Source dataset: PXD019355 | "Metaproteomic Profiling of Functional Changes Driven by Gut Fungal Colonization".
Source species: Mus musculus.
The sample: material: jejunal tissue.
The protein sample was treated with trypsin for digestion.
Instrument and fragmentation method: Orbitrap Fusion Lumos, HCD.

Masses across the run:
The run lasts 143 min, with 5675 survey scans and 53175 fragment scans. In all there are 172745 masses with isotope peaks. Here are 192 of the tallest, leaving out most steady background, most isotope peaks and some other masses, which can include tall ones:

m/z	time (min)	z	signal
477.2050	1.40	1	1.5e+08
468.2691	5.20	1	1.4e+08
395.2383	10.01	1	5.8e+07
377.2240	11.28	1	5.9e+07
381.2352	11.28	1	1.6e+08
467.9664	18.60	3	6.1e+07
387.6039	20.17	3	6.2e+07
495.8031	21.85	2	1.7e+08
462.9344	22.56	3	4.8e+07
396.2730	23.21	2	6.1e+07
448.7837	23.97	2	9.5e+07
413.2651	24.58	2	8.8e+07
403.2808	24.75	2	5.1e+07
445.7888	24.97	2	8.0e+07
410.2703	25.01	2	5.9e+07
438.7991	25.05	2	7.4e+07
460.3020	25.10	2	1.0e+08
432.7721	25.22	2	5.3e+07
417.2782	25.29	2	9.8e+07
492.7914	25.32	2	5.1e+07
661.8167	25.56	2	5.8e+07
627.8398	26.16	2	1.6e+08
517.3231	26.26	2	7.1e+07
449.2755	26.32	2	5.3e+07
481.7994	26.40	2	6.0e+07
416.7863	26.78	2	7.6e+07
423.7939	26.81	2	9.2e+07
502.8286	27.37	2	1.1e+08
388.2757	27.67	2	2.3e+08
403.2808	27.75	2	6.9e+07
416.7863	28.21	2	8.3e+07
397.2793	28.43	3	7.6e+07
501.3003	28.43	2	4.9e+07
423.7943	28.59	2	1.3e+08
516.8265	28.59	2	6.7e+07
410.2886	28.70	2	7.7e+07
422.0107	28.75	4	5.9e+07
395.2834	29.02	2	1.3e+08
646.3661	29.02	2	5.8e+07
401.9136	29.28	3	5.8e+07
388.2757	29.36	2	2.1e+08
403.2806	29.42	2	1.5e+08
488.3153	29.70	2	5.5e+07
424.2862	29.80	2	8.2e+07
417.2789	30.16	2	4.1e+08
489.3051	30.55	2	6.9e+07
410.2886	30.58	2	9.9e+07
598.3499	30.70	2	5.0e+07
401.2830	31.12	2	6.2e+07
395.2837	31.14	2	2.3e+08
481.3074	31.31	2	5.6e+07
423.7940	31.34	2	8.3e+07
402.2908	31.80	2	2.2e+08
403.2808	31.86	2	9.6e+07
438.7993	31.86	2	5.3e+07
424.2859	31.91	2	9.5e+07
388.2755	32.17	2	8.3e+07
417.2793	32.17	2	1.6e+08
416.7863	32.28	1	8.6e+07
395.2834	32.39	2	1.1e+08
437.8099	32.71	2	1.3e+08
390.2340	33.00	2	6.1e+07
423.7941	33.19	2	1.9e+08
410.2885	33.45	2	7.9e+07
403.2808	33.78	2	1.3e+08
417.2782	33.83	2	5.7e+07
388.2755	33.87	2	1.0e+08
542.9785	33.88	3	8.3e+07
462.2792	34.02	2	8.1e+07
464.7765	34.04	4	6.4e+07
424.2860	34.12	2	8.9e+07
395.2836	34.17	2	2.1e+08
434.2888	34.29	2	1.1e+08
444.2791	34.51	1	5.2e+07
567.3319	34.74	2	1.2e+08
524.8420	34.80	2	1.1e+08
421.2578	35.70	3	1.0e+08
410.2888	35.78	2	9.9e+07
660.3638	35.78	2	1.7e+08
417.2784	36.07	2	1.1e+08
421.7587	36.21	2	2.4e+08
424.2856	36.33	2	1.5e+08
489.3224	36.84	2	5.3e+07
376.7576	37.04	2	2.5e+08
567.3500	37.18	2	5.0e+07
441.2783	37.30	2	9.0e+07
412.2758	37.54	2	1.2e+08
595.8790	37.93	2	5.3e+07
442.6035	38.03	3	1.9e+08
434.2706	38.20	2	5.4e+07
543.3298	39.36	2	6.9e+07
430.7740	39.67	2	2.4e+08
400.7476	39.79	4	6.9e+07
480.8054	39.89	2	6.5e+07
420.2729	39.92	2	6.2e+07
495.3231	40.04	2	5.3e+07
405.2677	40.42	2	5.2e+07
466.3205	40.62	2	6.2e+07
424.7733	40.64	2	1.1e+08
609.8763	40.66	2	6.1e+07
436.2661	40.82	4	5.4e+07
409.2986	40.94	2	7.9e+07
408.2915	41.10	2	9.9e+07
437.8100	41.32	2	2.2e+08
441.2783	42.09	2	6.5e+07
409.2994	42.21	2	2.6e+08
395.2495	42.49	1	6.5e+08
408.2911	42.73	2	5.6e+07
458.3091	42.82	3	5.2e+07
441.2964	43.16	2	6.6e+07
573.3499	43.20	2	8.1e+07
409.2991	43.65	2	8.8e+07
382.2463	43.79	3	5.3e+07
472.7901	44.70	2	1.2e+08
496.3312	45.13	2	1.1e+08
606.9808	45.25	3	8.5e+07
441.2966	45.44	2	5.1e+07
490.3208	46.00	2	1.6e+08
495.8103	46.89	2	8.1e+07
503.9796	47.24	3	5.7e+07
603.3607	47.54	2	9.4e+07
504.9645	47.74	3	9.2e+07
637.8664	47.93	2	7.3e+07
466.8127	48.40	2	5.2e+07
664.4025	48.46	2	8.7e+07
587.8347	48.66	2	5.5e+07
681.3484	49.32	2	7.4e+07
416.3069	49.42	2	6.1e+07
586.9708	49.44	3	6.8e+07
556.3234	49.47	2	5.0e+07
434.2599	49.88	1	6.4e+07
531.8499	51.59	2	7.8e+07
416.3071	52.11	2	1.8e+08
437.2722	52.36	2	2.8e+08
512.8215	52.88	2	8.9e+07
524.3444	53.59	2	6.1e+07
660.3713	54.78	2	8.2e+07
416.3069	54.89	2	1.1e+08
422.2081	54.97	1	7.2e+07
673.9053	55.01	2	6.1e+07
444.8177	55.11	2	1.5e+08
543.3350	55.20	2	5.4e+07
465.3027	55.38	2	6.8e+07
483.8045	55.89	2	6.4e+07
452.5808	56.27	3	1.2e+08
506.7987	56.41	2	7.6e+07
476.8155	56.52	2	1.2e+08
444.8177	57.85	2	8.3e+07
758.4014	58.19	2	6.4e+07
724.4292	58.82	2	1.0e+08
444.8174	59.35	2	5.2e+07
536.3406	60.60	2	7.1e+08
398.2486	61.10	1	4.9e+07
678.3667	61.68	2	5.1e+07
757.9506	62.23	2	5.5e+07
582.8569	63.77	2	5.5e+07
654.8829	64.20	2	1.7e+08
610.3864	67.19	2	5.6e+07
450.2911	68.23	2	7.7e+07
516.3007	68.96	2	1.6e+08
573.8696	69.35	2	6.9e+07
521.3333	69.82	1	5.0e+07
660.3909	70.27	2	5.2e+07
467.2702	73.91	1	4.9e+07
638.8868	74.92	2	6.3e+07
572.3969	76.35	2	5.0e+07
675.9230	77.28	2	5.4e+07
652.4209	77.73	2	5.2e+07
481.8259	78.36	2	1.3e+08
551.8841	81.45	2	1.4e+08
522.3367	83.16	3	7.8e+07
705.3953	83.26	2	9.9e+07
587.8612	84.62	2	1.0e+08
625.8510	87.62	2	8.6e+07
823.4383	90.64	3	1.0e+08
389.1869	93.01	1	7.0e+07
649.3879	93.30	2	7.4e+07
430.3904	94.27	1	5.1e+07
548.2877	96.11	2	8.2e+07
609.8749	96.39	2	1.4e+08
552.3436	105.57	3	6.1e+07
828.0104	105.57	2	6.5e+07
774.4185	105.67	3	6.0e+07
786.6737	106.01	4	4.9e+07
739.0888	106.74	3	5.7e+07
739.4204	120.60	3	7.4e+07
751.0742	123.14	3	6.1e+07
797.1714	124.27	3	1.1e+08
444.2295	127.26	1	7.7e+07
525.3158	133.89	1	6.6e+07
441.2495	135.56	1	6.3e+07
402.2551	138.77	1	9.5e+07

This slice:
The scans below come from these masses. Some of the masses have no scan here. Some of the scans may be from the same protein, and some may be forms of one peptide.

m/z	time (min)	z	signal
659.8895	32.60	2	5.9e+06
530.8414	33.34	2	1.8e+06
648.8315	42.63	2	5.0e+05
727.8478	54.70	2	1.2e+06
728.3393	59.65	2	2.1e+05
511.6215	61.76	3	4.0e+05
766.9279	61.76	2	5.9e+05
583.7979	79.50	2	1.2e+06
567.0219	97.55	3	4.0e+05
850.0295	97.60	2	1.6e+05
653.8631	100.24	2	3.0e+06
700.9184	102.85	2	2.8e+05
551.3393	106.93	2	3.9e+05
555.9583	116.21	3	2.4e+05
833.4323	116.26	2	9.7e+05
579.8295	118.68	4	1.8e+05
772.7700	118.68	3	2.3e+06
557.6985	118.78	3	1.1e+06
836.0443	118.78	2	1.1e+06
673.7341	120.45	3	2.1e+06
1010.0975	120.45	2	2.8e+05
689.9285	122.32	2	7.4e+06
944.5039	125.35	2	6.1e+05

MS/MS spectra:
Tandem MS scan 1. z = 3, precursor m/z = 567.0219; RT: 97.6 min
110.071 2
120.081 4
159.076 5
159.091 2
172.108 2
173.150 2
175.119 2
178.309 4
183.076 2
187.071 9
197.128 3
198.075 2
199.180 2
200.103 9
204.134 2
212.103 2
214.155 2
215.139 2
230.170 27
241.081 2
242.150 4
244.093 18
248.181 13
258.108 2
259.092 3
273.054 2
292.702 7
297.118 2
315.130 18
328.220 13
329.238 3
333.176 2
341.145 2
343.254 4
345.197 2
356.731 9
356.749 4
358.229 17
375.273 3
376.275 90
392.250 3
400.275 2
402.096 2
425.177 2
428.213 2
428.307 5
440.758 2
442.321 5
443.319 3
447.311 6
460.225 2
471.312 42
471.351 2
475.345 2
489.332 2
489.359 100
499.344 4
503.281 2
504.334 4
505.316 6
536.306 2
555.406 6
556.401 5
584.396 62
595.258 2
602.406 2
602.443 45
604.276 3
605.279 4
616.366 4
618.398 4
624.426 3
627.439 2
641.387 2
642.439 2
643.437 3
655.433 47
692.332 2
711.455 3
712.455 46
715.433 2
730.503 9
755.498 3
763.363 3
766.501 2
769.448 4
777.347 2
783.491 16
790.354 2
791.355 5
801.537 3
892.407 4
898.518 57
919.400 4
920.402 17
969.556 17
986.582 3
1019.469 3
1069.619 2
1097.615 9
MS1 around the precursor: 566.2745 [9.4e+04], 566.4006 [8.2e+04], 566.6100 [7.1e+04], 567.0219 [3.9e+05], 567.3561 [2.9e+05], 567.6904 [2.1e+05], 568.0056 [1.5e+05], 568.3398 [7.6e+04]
Top hit: [+229.1629]-QLLAGADAQLLK[+229.1629]
Chance of being right: 99%
From: Unconventional myosin-Ia (Myo1a, O88329)
Peak labels: 159.08 = int(AD-CO), 172.11 = int(AQ-CO), 187.07 = int(AD), 200.10 = int(AQ), 214.16 = int(QL-CO), 230.17 = whole tag, 242.15 = int(QL), 244.09 = int(GAD), 258.11 = int(ADA), 315.13 = int(DAQ), 358.23 = b1, 376.28 = y1, 428.21 = int(DAQL), 443.32 = a2, 471.31 = b2, 471.35 = y2-H2O, 489.36 = y2, 556.40 = a3, 584.40 = b3, 602.44 = y3, 627.44 = a4, 655.43 = b4, 712.46 = b5, 730.50 = y4, 755.50 = a6, 783.49 = b6, 801.54 = y5, 898.52 = b7, 969.56 = b8, 1069.62 = a9, 1097.62 = b9

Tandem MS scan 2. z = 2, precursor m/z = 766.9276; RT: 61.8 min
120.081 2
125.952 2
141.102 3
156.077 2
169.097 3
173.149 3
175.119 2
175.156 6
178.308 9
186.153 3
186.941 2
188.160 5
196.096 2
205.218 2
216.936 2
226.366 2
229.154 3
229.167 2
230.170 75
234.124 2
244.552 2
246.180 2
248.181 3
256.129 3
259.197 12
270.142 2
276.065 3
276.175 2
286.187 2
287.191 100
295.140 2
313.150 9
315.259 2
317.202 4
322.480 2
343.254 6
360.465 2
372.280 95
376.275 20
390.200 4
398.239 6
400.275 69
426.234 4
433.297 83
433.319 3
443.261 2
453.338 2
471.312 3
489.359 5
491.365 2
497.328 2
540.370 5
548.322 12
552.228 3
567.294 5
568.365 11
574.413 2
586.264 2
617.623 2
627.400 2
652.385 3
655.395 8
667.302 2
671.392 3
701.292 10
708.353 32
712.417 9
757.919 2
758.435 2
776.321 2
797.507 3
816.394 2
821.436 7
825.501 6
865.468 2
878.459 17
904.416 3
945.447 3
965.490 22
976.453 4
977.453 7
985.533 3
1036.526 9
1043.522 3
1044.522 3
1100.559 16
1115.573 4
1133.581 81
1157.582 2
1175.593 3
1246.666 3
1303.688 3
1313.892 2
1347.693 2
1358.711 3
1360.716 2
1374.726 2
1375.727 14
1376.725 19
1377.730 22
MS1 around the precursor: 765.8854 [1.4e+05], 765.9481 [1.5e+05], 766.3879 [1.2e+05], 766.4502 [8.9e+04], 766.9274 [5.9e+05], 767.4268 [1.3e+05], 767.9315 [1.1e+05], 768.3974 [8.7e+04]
Top hit: [+229.1629]-GIPASGIC[+57.0215]DGK[+229.1629]
Chance of being right: 99%
From: Unconventional myosin-Ia (Myo1a, O88329)
Peak labels: 141.10 = int(PA-CO), 169.10 = int(PA), 230.17 = whole tag, 256.13 = int(PAS), 259.20 = a1, 276.07 = int(C[+57.0215]D), 287.19 = b1, 313.15 = int(PASG), 372.28 = a2, 376.28 = y1, 400.28 = b2, 426.23 = int(PASGI), 433.30 = y2, 497.33 = b3, 540.37 = a4, 548.32 = y3, 567.29 = y9^2, 568.37 = b4, 586.26 = int(PASGIC[+57.0215]), 627.40 = a5, 655.40 = b5, 708.35 = y4, 712.42 = b6, 757.92 = parent-H2O^2, 797.51 = a7, 821.44 = y5, 825.50 = b7, 878.46 = y6, 965.49 = y7, 985.53 = b8, 1036.53 = y8, 1100.56 = b9, 1115.57 = y9-H2O, 1133.58 = y9, 1157.58 = b10, 1246.67 = y10

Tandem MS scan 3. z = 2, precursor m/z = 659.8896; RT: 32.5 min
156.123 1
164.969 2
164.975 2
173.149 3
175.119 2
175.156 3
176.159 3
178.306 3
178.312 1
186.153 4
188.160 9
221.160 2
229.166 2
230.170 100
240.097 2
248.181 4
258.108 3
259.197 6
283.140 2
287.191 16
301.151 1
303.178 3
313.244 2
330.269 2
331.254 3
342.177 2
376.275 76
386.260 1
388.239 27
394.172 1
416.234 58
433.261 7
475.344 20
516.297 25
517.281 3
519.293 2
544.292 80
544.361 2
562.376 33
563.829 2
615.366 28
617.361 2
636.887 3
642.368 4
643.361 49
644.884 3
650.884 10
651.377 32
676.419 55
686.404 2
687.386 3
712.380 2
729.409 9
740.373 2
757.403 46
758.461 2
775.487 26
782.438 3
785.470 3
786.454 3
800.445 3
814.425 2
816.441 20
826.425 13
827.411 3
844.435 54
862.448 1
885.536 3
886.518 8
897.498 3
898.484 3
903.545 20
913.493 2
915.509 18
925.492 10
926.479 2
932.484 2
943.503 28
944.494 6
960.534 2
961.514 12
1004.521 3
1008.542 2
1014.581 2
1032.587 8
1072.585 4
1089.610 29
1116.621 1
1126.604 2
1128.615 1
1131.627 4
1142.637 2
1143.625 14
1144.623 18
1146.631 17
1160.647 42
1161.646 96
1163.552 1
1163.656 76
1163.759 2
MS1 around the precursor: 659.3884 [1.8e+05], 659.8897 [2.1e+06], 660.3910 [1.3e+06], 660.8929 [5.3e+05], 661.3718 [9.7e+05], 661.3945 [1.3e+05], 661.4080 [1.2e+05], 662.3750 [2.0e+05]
Top hit: [+229.1629]-GEQVNSVK[+229.1629]
Chance of being right: 99%
From: Unconventional myosin-Ia (Myo1a, O88329)
Peak labels: 230.17 = whole tag, 240.10 = int(EQ-H2O), 258.11 = int(EQ), 259.20 = a1, 283.14 = int(VNS-H2O), 287.19 = b1, 301.15 = int(VNS), 342.18 = int(QVN), 376.28 = y1, 388.24 = a2, 416.23 = b2, 475.34 = y2, 516.30 = a3, 544.29 = b3, 544.36 = y3-H2O, 562.38 = y3, 615.37 = a4, 643.36 = b4, 650.88 = parent-H2O^2, 651.38 = parent-NH3^2, 676.42 = y4, 729.41 = a5, 740.37 = b5-NH3, 757.40 = b5, 758.46 = y5-NH3, 775.49 = y5, 816.44 = a6, 826.43 = b6-H2O, 827.41 = b6-NH3, 844.44 = b6, 885.54 = y6-H2O, 886.52 = y6-NH3, 903.55 = y6, 915.51 = a7, 925.49 = b7-H2O, 926.48 = b7-NH3, 943.50 = b7, 1014.58 = y7-H2O, 1032.59 = y7

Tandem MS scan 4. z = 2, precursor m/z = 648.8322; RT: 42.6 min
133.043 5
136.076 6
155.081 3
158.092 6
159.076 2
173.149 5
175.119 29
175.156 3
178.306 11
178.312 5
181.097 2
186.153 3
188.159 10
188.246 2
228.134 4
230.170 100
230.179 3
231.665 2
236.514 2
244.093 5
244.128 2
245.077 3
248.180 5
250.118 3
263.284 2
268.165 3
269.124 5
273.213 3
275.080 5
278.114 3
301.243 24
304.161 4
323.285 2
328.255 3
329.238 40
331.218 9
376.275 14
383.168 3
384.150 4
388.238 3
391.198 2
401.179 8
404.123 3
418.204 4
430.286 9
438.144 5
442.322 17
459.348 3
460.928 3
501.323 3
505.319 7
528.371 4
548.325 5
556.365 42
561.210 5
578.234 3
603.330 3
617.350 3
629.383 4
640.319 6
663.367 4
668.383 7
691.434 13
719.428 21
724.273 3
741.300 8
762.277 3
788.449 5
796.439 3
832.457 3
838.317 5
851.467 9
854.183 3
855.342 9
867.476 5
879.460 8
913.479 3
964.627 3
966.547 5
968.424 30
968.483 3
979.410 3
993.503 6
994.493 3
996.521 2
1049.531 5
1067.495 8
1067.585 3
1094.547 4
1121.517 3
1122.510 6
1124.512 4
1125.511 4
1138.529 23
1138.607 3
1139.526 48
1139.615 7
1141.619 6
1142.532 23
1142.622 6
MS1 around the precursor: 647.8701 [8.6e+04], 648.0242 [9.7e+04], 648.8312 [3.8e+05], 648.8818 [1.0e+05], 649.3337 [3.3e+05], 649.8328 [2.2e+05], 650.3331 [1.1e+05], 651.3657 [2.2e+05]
Top hit: [+229.1629]-VINYC[+57.0215]NER
Chance of being right: 99%
From: Unconventional myosin-Ia (Myo1a, O88329)
Peak labels: 133.04 = C(cam) immonium, 136.08 = Y immonium, 158.09 = y1-NH3, 175.12 = y1, 230.17 = whole tag, 301.24 = a1, 304.16 = y2, 329.24 = b1, 391.20 = int(INY), 401.18 = y3-NH3, 404.12 = int(C[+57.0215]NE), 418.20 = y3, 438.14 = int(NYC[+57.0215]), 442.32 = b2, 528.37 = a3, 556.37 = b3, 561.21 = y4-NH3, 578.23 = y4, 640.32 = parent-NH3^2, 691.43 = a4, 719.43 = b4, 724.27 = y5-NH3, 741.30 = y5, 838.32 = y6-NH3, 851.47 = a5, 855.34 = y6, 879.46 = b5, 968.42 = y7, 993.50 = b6

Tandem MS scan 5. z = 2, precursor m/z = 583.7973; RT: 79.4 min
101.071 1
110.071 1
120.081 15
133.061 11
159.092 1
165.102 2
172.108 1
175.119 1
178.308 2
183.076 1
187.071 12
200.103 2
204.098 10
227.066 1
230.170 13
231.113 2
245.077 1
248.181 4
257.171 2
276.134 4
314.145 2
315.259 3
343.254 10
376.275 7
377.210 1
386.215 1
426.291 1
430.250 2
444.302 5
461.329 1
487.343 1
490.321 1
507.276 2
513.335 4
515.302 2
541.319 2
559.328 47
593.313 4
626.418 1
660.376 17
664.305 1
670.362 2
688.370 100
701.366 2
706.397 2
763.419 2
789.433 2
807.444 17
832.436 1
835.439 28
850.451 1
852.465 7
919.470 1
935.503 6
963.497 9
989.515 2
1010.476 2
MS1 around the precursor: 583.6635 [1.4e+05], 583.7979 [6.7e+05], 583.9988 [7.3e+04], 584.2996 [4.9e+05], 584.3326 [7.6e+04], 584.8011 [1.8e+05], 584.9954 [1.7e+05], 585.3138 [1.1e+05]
Top hit: [+229.1629]-LTDEFQAN
Chance of being right: 99%
From: Unconventional myosin-Ia (Myo1a, O88329)
Peak labels: 101.07 = Q immonium, 120.08 = F immonium, 133.06 = y1, 172.11 = int(QA-CO), 187.07 = y2-NH3, 200.10 = int(QA), 204.10 = y2, 227.07 = int(DE-H2O), 230.17 = whole tag, 245.08 = int(DE), 276.13 = int(FQ), 314.15 = y3-H2O, 315.26 = a1, 343.25 = b1, 426.29 = b2-H2O, 444.30 = b2, 541.32 = b3-H2O, 559.33 = b3, 660.38 = a4, 670.36 = b4-H2O, 688.37 = b4, 807.44 = a5, 835.44 = b5, 935.50 = a6, 963.50 = b6

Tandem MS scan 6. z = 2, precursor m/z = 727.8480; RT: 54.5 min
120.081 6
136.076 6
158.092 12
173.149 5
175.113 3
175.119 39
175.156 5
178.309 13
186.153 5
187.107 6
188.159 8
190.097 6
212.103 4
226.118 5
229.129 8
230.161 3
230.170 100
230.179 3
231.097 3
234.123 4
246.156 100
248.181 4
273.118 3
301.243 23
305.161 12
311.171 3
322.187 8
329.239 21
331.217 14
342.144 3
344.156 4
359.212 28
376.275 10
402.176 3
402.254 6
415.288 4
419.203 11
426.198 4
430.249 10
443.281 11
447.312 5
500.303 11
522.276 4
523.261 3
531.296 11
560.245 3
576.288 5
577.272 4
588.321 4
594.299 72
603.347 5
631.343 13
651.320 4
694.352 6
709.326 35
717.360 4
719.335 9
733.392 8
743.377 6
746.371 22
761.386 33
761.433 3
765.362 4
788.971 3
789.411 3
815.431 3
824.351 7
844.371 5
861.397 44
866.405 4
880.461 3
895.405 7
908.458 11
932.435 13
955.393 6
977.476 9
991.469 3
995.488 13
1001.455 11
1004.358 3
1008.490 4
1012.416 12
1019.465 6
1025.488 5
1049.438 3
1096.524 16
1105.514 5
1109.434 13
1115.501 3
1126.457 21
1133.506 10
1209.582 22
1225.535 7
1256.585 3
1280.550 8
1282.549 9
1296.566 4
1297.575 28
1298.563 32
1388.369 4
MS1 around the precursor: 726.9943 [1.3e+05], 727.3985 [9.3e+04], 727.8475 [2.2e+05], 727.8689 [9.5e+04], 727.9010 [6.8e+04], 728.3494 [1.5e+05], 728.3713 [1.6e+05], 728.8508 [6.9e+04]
Top hit: [+229.1629]-VNGMDDASNFR
Chance of being right: 99%
From: Unconventional myosin-Ia (Myo1a, O88329)
Peak labels: 120.08 = F immonium, 158.09 = y1-NH3, 175.12 = y1, 230.17 = whole tag, 273.12 = int(ASN), 301.24 = a1, 305.16 = y2-NH3, 322.19 = y2, 329.24 = b1, 415.29 = a2, 419.20 = y3-NH3, 443.28 = b2, 500.30 = b3, 523.26 = y4, 576.29 = y5-H2O, 577.27 = y5-NH3, 594.30 = y5, 603.35 = a4, 631.34 = b4, 709.33 = y6, 719.34 = parent-NH3^2, 746.37 = b5, 824.35 = y7, 844.37 = b6-NH3, 861.40 = b6, 932.44 = b7, 955.39 = y8, 991.47 = a8, 1001.46 = b8-H2O, 1012.42 = y9, 1019.47 = b8, 1105.51 = a9, 1109.43 = y10-NH3, 1115.50 = b9-H2O, 1126.46 = y10, 1133.51 = b9
Likely also present: [+229.1629]-EATTEFSVDAR, charge 2, m/z 727.87; its peaks: 246.16 = y2, 430.25 = b2, 531.30 = b3, 694.35 = y6, 761.39 = b5, 908.46 = b6, 995.49 = b7, 1025.49 = y9, 1096.52 = y10, 1209.58 = b9

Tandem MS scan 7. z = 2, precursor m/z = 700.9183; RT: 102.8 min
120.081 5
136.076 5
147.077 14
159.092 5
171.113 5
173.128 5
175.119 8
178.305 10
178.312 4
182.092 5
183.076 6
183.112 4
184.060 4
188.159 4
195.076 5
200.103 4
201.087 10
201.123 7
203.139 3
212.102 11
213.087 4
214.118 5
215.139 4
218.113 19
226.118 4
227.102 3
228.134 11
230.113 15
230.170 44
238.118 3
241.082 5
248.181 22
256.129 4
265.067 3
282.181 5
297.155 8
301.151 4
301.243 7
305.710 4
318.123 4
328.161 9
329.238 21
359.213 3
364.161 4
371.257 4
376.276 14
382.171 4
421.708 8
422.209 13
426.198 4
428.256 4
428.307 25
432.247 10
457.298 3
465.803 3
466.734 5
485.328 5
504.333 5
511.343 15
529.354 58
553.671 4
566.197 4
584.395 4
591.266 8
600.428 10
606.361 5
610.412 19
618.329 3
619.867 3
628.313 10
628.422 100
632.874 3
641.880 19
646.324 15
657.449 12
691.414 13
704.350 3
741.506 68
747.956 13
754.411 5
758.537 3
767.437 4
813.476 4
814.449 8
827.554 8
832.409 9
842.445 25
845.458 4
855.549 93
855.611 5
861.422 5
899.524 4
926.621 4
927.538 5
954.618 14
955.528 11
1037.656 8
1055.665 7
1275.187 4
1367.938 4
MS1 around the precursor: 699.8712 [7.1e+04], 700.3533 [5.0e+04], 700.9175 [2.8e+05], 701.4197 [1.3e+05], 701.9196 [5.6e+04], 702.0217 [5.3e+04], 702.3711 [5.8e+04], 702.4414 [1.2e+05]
Top hit: [+229.1629]-VVTVLNVTQAQ
Chance of being right: 99%
From: Unconventional myosin-Ia (Myo1a, O88329)
Peak labels: 147.08 = y1, 173.13 = int(VT-CO), 183.11 = int(VT-H2O), 200.10 = y2-H2O, 201.09 = y2-NH3, 201.12 = int(VT), 212.10 = int(TQ-H2O), 214.12 = int(NV), 218.11 = y2, 228.13 = int(LN), 230.11 = int(TQ), 230.17 = whole tag, 301.15 = int(TQA), 301.24 = a1, 328.16 = y3-H2O, 329.24 = b1, 428.31 = b2, 511.34 = b3-H2O, 529.35 = b3, 600.43 = a4, 610.41 = b4-H2O, 628.42 = b4, 741.51 = b5, 827.55 = a6, 855.55 = b6, 926.62 = a7, 954.62 = b7, 955.53 = y9-H2O, 1037.66 = b8-H2O, 1055.67 = b8

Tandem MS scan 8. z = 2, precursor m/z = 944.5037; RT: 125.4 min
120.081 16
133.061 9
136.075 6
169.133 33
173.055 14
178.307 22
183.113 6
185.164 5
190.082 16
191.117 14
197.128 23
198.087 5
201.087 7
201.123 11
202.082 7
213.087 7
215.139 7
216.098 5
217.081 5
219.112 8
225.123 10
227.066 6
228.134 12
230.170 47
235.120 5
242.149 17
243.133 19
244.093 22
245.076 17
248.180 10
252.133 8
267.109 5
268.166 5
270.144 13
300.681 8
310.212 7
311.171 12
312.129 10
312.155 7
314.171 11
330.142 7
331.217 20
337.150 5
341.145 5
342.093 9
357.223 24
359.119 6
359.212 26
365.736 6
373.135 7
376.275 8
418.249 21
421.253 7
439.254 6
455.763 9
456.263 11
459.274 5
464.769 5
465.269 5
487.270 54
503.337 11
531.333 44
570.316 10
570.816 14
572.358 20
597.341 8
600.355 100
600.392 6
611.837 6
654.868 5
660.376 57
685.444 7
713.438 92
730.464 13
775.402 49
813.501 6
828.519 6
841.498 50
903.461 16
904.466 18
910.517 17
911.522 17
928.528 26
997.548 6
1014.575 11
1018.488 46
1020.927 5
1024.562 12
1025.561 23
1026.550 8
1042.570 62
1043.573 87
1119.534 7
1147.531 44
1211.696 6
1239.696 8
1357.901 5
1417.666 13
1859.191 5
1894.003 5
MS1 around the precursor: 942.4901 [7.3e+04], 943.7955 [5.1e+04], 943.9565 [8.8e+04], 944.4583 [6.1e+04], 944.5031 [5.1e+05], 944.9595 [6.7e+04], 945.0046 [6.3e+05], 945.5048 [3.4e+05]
Top hit: [+229.1629]-EQLLQSNPVLEAFGN
Chance of being right: 99%
From: Unconventional myosin-Ia (Myo1a, O88329) (or a close relative)
Peak labels: 120.08 = F immonium, 133.06 = y1, 173.06 = y2-NH3, 190.08 = y2, 230.17 = whole tag, 310.21 = int(PVL), 311.17 = int(NPV), 312.13 = int(QSN-H2O), 314.17 = int(LEA), 330.14 = int(QSN), 331.22 = a1, 337.15 = y3, 359.21 = b1, 439.25 = int(PVLE), 459.27 = a2, 487.27 = b2, 572.36 = a3, 600.36 = b3, 685.44 = a4, 713.44 = b4, 813.50 = a5, 841.50 = b5, 910.52 = b6-H2O, 911.52 = b6-H2O+i, 928.53 = b6, 1014.58 = a7, 1024.56 = b7-H2O, 1042.57 = b7

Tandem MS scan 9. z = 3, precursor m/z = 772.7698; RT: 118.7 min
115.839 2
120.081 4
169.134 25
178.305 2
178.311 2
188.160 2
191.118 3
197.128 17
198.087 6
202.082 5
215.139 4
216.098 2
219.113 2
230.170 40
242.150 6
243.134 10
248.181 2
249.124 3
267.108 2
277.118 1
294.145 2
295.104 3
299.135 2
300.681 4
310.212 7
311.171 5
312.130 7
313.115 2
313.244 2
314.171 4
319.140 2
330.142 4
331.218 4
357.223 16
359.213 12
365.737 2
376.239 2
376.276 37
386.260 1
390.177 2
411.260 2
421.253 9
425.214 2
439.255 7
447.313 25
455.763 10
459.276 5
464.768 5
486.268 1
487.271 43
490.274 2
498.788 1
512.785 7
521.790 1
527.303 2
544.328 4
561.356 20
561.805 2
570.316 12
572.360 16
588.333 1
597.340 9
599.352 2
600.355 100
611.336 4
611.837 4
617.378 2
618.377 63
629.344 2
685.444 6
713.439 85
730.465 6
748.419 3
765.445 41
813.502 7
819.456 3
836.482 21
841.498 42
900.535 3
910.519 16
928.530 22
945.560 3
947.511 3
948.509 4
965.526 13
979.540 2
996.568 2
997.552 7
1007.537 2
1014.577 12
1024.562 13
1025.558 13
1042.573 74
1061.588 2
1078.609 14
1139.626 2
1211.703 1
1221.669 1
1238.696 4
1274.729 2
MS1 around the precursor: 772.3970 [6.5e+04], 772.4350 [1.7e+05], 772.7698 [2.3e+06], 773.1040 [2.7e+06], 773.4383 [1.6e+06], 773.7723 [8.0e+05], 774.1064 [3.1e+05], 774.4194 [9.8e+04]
Compared with scan 8, this peptide measures about 428.29 Da heavier. Shared peaks include that scan's b1, b2, b3, b4, b5, b6 and b7. Moved by the same mass: that scan's y1 to 561.36 (y3 here), y2 to 618.38 (y4 here), y3 to 765.45 (y5 here).
Top hit: [+229.1629]-EQLLQSNPVLEAFGNAK[+229.1629]
Chance of being right: 99%
From: Unconventional myosin-Ia (Myo1a, O88329) (or a close relative)
Peak labels: 120.08 = F immonium, 169.13 = int(PV-CO), 191.12 = int(AF-CO), 197.13 = int(PV), 198.09 = int(QS-H2O), 202.08 = int(SN), 215.14 = int(LE-CO), 216.10 = int(QS), 219.11 = int(AF), 230.17 = whole tag, 242.15 = int(QL), 243.13 = int(LE), 299.14 = int(SNP), 310.21 = int(PVL), 311.17 = int(NPV), 312.13 = int(QSN-H2O), 314.17 = int(LEA), 319.14 = int(FGN), 330.14 = int(QSN), 331.22 = a1, 359.21 = b1, 376.28 = y1, 390.18 = int(AFGN), 439.26 = int(PVLE), 447.31 = y2, 459.28 = a2, 487.27 = b2, 544.33 = y3-NH3, 561.36 = y3, 572.36 = a3, 600.36 = b3, 618.38 = y4, 685.44 = a4, 713.44 = b4, 748.42 = y5-NH3, 765.45 = y5, 813.50 = a5, 819.46 = y6-NH3, 836.48 = y6, 841.50 = b5, 900.54 = a6, 910.52 = b6-H2O, 928.53 = b6, 947.51 = y7-H2O, 948.51 = y7-H2O+i, 965.53 = y7, 979.54 = y16^2, 1014.58 = a7, 1024.56 = b7-H2O, 1025.56 = b7-H2O+i, 1042.57 = b7, 1061.59 = y8-NH3, 1078.61 = y8, 1139.63 = b8, 1221.67 = b9-NH3, 1238.70 = b9, 1274.73 = y10

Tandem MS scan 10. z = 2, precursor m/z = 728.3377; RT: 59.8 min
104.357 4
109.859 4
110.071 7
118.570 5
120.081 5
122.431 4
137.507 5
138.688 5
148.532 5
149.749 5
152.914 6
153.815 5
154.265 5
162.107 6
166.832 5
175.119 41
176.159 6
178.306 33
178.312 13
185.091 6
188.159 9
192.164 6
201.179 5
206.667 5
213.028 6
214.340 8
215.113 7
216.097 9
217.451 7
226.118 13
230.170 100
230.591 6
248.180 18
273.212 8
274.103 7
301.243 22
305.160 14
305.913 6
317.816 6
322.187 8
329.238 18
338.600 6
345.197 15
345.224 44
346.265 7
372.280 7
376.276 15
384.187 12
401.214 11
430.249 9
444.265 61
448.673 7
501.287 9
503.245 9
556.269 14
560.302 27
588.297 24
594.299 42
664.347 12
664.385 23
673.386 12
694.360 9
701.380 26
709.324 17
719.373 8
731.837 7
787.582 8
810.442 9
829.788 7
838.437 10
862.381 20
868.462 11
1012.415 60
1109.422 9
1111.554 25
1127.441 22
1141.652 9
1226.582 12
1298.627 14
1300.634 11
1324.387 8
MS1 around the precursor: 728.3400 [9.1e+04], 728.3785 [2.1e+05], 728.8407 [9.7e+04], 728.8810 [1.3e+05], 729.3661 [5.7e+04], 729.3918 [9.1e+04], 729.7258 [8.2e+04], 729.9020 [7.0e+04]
Against scan 6, the neutral mass is about 0.98 Da heavier. Recurring here: that scan's b1, y1, y2, y5, y6 and y9. Shifted by that mass: scan 6's b2 to 444.27, b3 to 501.29, b6 to 862.38, y10 to 1127.44.
Top hit: [+229.1629]-VN[+0.9840]GMDDASNFR
Chance of being right: 99%
From: Unconventional myosin-Ia (Myo1a, O88329)
Peak labels: 120.08 = F immonium, 175.12 = y1, 230.17 = whole tag, 274.10 = int(DAS), 301.24 = a1, 305.16 = y2-NH3, 322.19 = y2, 329.24 = b1, 444.27 = b2, 501.29 = b3, 594.30 = y5, 709.32 = y6, 862.38 = b6, 1012.42 = y9, 1109.42 = y10-H2O, 1127.44 = y10

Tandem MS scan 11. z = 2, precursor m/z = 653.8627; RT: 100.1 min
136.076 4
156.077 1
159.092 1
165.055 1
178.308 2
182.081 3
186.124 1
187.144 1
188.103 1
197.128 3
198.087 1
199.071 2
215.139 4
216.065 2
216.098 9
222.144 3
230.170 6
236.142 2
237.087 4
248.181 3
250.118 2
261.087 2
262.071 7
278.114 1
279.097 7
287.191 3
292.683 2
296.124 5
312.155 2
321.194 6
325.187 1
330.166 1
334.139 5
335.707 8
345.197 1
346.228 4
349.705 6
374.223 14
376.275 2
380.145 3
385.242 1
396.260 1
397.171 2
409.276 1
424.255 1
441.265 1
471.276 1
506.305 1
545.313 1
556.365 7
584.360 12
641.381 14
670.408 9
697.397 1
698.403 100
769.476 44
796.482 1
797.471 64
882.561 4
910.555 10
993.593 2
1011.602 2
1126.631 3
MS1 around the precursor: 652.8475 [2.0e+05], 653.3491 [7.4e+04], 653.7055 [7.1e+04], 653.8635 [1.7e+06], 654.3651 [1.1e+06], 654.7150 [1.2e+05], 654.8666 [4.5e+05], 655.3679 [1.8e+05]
Top hit: [+229.1629]-GSPLGGVITNY
Chance of being right: 99%
From: Unconventional myosin-Ia (Myo1a, O88329)
Peak labels: 136.08 = Y immonium, 182.08 = y1, 187.14 = int(IT-CO), 188.10 = int(TN-CO), 197.13 = int(IT-H2O), 198.09 = int(TN-H2O), 215.14 = int(IT), 216.10 = int(TN), 230.17 = whole tag, 278.11 = y2-H2O, 279.10 = y2-NH3, 287.19 = b1, 296.12 = y2, 325.19 = int(PLGG), 346.23 = a2, 374.22 = b2, 380.15 = y3-NH3, 397.17 = y3, 424.26 = int(PLGGV), 471.28 = b3, 556.37 = a4, 584.36 = b4, 641.38 = b5, 670.41 = a6, 698.40 = b6, 769.48 = a7, 797.47 = b7, 882.56 = a8, 910.56 = b8, 993.59 = b9-H2O, 1011.60 = b9

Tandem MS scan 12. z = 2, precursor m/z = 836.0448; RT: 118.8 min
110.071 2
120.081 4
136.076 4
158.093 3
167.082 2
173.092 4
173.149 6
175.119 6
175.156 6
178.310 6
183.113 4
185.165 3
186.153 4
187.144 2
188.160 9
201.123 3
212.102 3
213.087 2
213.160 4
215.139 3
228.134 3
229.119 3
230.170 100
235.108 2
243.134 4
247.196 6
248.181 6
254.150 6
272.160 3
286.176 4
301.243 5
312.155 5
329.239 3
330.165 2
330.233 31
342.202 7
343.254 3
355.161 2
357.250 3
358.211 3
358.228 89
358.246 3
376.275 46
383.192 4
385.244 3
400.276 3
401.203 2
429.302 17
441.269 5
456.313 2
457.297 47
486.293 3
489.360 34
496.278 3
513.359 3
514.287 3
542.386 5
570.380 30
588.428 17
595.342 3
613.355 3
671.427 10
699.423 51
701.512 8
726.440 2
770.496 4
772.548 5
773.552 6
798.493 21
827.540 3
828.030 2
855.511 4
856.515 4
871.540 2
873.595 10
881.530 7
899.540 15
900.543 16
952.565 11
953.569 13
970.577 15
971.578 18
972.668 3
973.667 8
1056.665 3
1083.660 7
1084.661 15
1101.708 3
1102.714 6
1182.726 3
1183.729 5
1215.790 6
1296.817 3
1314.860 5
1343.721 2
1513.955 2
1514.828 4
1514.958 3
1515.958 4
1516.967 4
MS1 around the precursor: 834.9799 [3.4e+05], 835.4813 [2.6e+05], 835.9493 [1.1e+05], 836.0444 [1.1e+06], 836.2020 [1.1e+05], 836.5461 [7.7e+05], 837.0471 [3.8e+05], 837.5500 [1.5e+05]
Top hit: [+229.1629]-QVLEVTALVLK[+229.1629]
Chance of being right: 99%
From: Unconventional myosin-Ia (Myo1a, O88329)
Peak labels: 173.09 = int(TA), 183.11 = int(VT-H2O), 185.17 = int(VL-CO), 201.12 = int(VT), 213.16 = int(VL), 215.14 = int(LE-CO), 229.12 = int(EV), 230.17 = whole tag, 243.13 = int(LE), 254.15 = int(VTA-H2O), 272.16 = int(VTA), 286.18 = int(TAL), 312.16 = int(EVT-H2O), 330.17 = int(EVT), 330.23 = a1, 342.20 = int(VLE), 358.23 = b1, 376.28 = y1, 385.24 = int(VTAL), 401.20 = int(EVTA), 429.30 = a2, 441.27 = int(VLEV), 457.30 = b2, 489.36 = y2, 542.39 = a3, 570.38 = b3, 588.43 = y3, 671.43 = a4, 699.42 = b4, 701.51 = y4, 770.50 = a5, 772.55 = y5, 798.49 = b5, 871.54 = a6, 873.60 = y6, 881.53 = b6-H2O, 899.54 = b6, 900.54 = b6+i, 952.57 = b7-H2O, 953.57 = b7-H2O+i, 970.58 = b7, 971.58 = b7+i, 972.67 = y7, 1083.66 = b8, 1101.71 = y8, 1182.73 = b9, 1183.73 = b9+i

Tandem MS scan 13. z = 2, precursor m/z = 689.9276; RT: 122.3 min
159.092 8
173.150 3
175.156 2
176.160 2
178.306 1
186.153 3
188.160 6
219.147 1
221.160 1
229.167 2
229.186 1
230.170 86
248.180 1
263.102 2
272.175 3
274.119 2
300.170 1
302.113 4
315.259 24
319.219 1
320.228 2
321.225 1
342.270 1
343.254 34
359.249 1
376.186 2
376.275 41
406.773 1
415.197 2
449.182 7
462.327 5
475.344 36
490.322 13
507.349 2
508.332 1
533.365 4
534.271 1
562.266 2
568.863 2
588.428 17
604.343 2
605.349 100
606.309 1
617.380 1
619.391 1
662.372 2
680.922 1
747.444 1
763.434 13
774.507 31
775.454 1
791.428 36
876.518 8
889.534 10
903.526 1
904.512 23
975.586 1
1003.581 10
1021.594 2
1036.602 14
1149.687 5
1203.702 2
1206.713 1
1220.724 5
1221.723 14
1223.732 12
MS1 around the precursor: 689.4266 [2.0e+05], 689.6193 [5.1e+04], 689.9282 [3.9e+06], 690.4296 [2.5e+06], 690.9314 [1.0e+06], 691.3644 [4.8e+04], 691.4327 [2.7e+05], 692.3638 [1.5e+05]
Top hit: [+229.1629]-LFDWIVK[+229.1629]
Chance of being right: 99%
From: Unconventional myosin-Ia (Myo1a, O88329)
Peak labels: 159.09 = W immonium, 230.17 = whole tag, 263.10 = int(FD), 272.18 = int(WI-CO), 274.12 = int(DW-CO), 300.17 = int(WI), 302.11 = int(DW), 315.26 = a1, 343.25 = b1, 359.25 = y1-NH3, 376.28 = y1, 415.20 = int(DWI), 449.18 = int(FDW), 462.33 = a2, 475.34 = y2, 490.32 = b2, 562.27 = int(FDWI), 588.43 = y3, 605.35 = b3, 680.92 = parent-H2O^2, 763.43 = a4, 774.51 = y4, 791.43 = b4, 876.52 = a5, 889.53 = y5, 904.51 = b5, 975.59 = a6, 1003.58 = b6, 1036.60 = y6

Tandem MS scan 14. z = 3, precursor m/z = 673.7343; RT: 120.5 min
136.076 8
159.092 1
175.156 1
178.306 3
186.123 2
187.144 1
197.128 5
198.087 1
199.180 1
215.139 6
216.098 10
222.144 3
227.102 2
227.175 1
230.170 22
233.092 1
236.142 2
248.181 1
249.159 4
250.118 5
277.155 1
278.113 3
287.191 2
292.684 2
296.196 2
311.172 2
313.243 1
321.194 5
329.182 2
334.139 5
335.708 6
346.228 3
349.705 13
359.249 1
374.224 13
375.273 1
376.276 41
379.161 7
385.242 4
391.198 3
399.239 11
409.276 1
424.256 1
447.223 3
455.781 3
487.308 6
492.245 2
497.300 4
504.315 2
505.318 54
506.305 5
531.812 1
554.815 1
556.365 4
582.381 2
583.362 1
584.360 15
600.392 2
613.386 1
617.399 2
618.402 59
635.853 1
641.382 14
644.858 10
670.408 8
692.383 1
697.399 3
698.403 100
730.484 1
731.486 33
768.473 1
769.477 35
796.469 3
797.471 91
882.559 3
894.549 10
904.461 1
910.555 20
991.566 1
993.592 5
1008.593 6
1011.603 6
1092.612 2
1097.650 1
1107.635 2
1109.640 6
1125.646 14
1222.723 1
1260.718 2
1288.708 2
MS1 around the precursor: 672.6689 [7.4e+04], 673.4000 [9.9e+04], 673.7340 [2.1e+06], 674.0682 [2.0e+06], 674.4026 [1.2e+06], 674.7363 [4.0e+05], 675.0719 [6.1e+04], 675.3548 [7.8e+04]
Against scan 11, the neutral mass is about 712.47 Da heavier. Recurring here: that scan's b1, b2, b4, b5, b6, b7, b8 and b9. Shifted by that mass: that scan's y1 to 894.55 (y5 here), y2 to 1008.59 (y6 here), y3 to 1109.64 (y7 here).
Top hit: [+229.1629]-GSPLGGVITNYLLEK[+229.1629]
Chance of being right: 99%
From: Unconventional myosin-Ia (Myo1a, O88329)
Peak labels: 136.08 = Y immonium, 187.14 = int(IT-CO), 197.13 = int(IT-H2O), 198.09 = int(TN-H2O), 199.18 = int(LL-CO), 215.14 = int(IT), 216.10 = int(TN), 227.18 = int(LL), 230.17 = whole tag, 249.16 = int(YL-CO), 250.12 = int(NY-CO), 277.16 = int(YL), 278.11 = int(NY), 287.19 = b1, 311.17 = int(ITN-H2O), 329.18 = int(ITN), 346.23 = a2, 359.25 = y1-NH3, 374.22 = b2, 376.28 = y1, 379.16 = int(TNY), 391.20 = int(NYL), 424.26 = int(PLGGV), 487.31 = y2-H2O, 492.25 = int(ITNY), 505.32 = y2, 556.37 = a4, 584.36 = b4, 600.39 = y3-H2O, 613.39 = a5, 618.40 = y3, 641.38 = b5, 670.41 = a6, 698.40 = b6, 731.49 = y4, 769.48 = a7, 797.47 = b7, 882.56 = a8, 894.55 = y5, 910.56 = b8, 991.57 = y6-NH3, 993.59 = b9-H2O, 1008.59 = y6, 1011.60 = b9, 1092.61 = y7-NH3, 1097.65 = a10, 1107.64 = b10-H2O, 1109.64 = y7, 1125.65 = b10, 1222.72 = y8, 1260.72 = a11, 1288.71 = b11

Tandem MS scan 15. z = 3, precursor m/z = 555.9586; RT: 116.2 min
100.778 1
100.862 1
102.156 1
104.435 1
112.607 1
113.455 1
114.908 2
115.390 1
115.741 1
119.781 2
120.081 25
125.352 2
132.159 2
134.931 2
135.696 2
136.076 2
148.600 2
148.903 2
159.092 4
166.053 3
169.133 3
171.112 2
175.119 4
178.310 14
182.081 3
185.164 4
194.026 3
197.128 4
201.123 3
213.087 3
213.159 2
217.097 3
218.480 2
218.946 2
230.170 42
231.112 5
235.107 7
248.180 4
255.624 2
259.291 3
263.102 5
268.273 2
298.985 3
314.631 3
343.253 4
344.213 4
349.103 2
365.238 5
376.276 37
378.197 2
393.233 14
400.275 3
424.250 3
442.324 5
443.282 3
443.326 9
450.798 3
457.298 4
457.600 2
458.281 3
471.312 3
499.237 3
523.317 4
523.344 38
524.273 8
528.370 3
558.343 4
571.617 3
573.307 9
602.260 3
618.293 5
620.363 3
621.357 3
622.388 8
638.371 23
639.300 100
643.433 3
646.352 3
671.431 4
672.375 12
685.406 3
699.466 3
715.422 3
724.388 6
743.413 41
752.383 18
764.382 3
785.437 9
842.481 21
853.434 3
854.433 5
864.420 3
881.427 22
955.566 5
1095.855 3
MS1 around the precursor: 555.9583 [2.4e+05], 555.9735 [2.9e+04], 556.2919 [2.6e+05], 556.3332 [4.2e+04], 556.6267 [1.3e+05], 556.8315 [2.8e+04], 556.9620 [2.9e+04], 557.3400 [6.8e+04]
Top hit: [+229.1629]-YMDIEFDFK[+229.1629]
Chance of being right: 99%
From: Unconventional myosin-Ia (Myo1a, O88329) (or a close relative)
Peak labels: 120.08 = F immonium, 136.08 = Y immonium, 230.17 = whole tag, 235.11 = int(FD-CO), 263.10 = int(FD), 365.24 = a1, 376.28 = y1, 393.23 = b1, 523.34 = y2, 524.27 = b2, 620.36 = y3-H2O, 638.37 = y3, 639.30 = b3, 724.39 = a4, 752.38 = b4, 785.44 = y4, 853.43 = a5, 881.43 = b5

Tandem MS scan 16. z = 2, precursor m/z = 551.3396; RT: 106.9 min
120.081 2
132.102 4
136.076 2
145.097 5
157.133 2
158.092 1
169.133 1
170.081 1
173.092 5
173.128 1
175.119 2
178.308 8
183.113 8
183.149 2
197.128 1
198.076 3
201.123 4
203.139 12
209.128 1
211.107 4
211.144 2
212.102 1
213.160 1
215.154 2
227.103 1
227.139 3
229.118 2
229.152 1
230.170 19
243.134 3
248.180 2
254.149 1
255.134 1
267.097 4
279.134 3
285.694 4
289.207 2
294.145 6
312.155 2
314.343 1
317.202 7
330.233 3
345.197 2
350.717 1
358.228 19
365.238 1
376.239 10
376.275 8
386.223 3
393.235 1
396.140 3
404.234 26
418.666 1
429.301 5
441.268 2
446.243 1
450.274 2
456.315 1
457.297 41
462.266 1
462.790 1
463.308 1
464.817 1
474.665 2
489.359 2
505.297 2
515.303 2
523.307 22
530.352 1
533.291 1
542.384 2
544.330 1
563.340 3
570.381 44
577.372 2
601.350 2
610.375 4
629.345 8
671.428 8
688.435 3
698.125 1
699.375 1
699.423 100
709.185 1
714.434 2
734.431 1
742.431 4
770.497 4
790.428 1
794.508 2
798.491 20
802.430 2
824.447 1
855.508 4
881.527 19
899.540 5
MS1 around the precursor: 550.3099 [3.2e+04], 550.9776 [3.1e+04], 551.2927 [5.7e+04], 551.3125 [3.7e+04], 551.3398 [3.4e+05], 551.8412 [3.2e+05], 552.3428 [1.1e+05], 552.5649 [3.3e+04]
Against scan 12, this peptide measures about 569.41 Da lighter. Recurring here: scan 12's b1, b2, b3, b4, b5 and b6. Shifted by that mass: that scan's y4 to 132.10 (y1 here), y5 to 203.14 (y2 here).
Top hit: [+229.1629]-QVLEVTAL
Chance of being right: 99%
From: Unconventional myosin-Ia (Myo1a, O88329)
Peak labels: 132.10 = y1, 145.10 = int(TA-CO), 173.09 = int(TA), 173.13 = int(VT-CO), 183.11 = int(VT-H2O), 201.12 = int(VT), 203.14 = y2, 211.11 = int(EV-H2O), 213.16 = int(VL), 229.12 = int(EV), 230.17 = whole tag, 243.13 = int(LE), 330.23 = a1, 358.23 = b1, 429.30 = a2, 441.27 = int(VLEV), 457.30 = b2, 542.38 = a3, 570.38 = b3, 671.43 = a4, 699.42 = b4, 770.50 = a5, 798.49 = b5, 881.53 = b6-H2O, 899.54 = b6

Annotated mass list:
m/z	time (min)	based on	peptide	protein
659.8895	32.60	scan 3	[+229.1629]-GEQVNSVK[+229.1629]	Myo1a
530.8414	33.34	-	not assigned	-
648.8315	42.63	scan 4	[+229.1629]-VINYC[+57.0215]NER	Myo1a
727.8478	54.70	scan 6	[+229.1629]-VNGMDDASNFR	Myo1a
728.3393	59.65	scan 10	[+229.1629]-VN[+0.9840]GMDDASNFR	Myo1a
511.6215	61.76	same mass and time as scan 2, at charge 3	[+229.1629]-GIPASGIC[+57.0215]DGK[+229.1629]	Myo1a
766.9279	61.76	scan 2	[+229.1629]-GIPASGIC[+57.0215]DGK[+229.1629]	Myo1a
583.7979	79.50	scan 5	[+229.1629]-LTDEFQAN	Myo1a
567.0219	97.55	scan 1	[+229.1629]-QLLAGADAQLLK[+229.1629]	Myo1a
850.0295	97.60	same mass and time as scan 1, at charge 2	[+229.1629]-QLLAGADAQLLK[+229.1629]	Myo1a
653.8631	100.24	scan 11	[+229.1629]-GSPLGGVITNY	Myo1a
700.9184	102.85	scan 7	[+229.1629]-VVTVLNVTQAQ	Myo1a
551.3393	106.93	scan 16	[+229.1629]-QVLEVTAL	Myo1a
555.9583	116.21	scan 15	[+229.1629]-YMDIEFDFK[+229.1629]	Myo1a (or a close relative)
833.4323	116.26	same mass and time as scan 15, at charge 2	[+229.1629]-YMDIEFDFK[+229.1629]	Myo1a (or a close relative)
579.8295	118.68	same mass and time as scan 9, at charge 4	[+229.1629]-EQLLQSNPVLEAFGNAK[+229.1629]	Myo1a (or a close relative)
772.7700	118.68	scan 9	[+229.1629]-EQLLQSNPVLEAFGNAK[+229.1629]	Myo1a (or a close relative)
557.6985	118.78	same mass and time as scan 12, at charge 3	[+229.1629]-QVLEVTALVLK[+229.1629]	Myo1a
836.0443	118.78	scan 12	[+229.1629]-QVLEVTALVLK[+229.1629]	Myo1a
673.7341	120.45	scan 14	[+229.1629]-GSPLGGVITNYLLEK[+229.1629]	Myo1a
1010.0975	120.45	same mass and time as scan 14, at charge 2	[+229.1629]-GSPLGGVITNYLLEK[+229.1629]	Myo1a
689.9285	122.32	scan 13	[+229.1629]-LFDWIVK[+229.1629]	Myo1a
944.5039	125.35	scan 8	[+229.1629]-EQLLQSNPVLEAFGN	Myo1a (or a close relative)

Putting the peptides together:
- Scans 1, 2, 3, 4, 5, 6, 7, 8, 9, 10, 11, 12, 13, 14, 15 and 16: 15 peptides of Unconventional myosin-Ia (Myo1a, O88329). These scans cover residues 125-149, 162-185, 203-214, 235-245, 263-273, 279-297, 329-339, 353-359 and 396-403 of its 1043 residues. 3 of the peptides could also come from a close relative.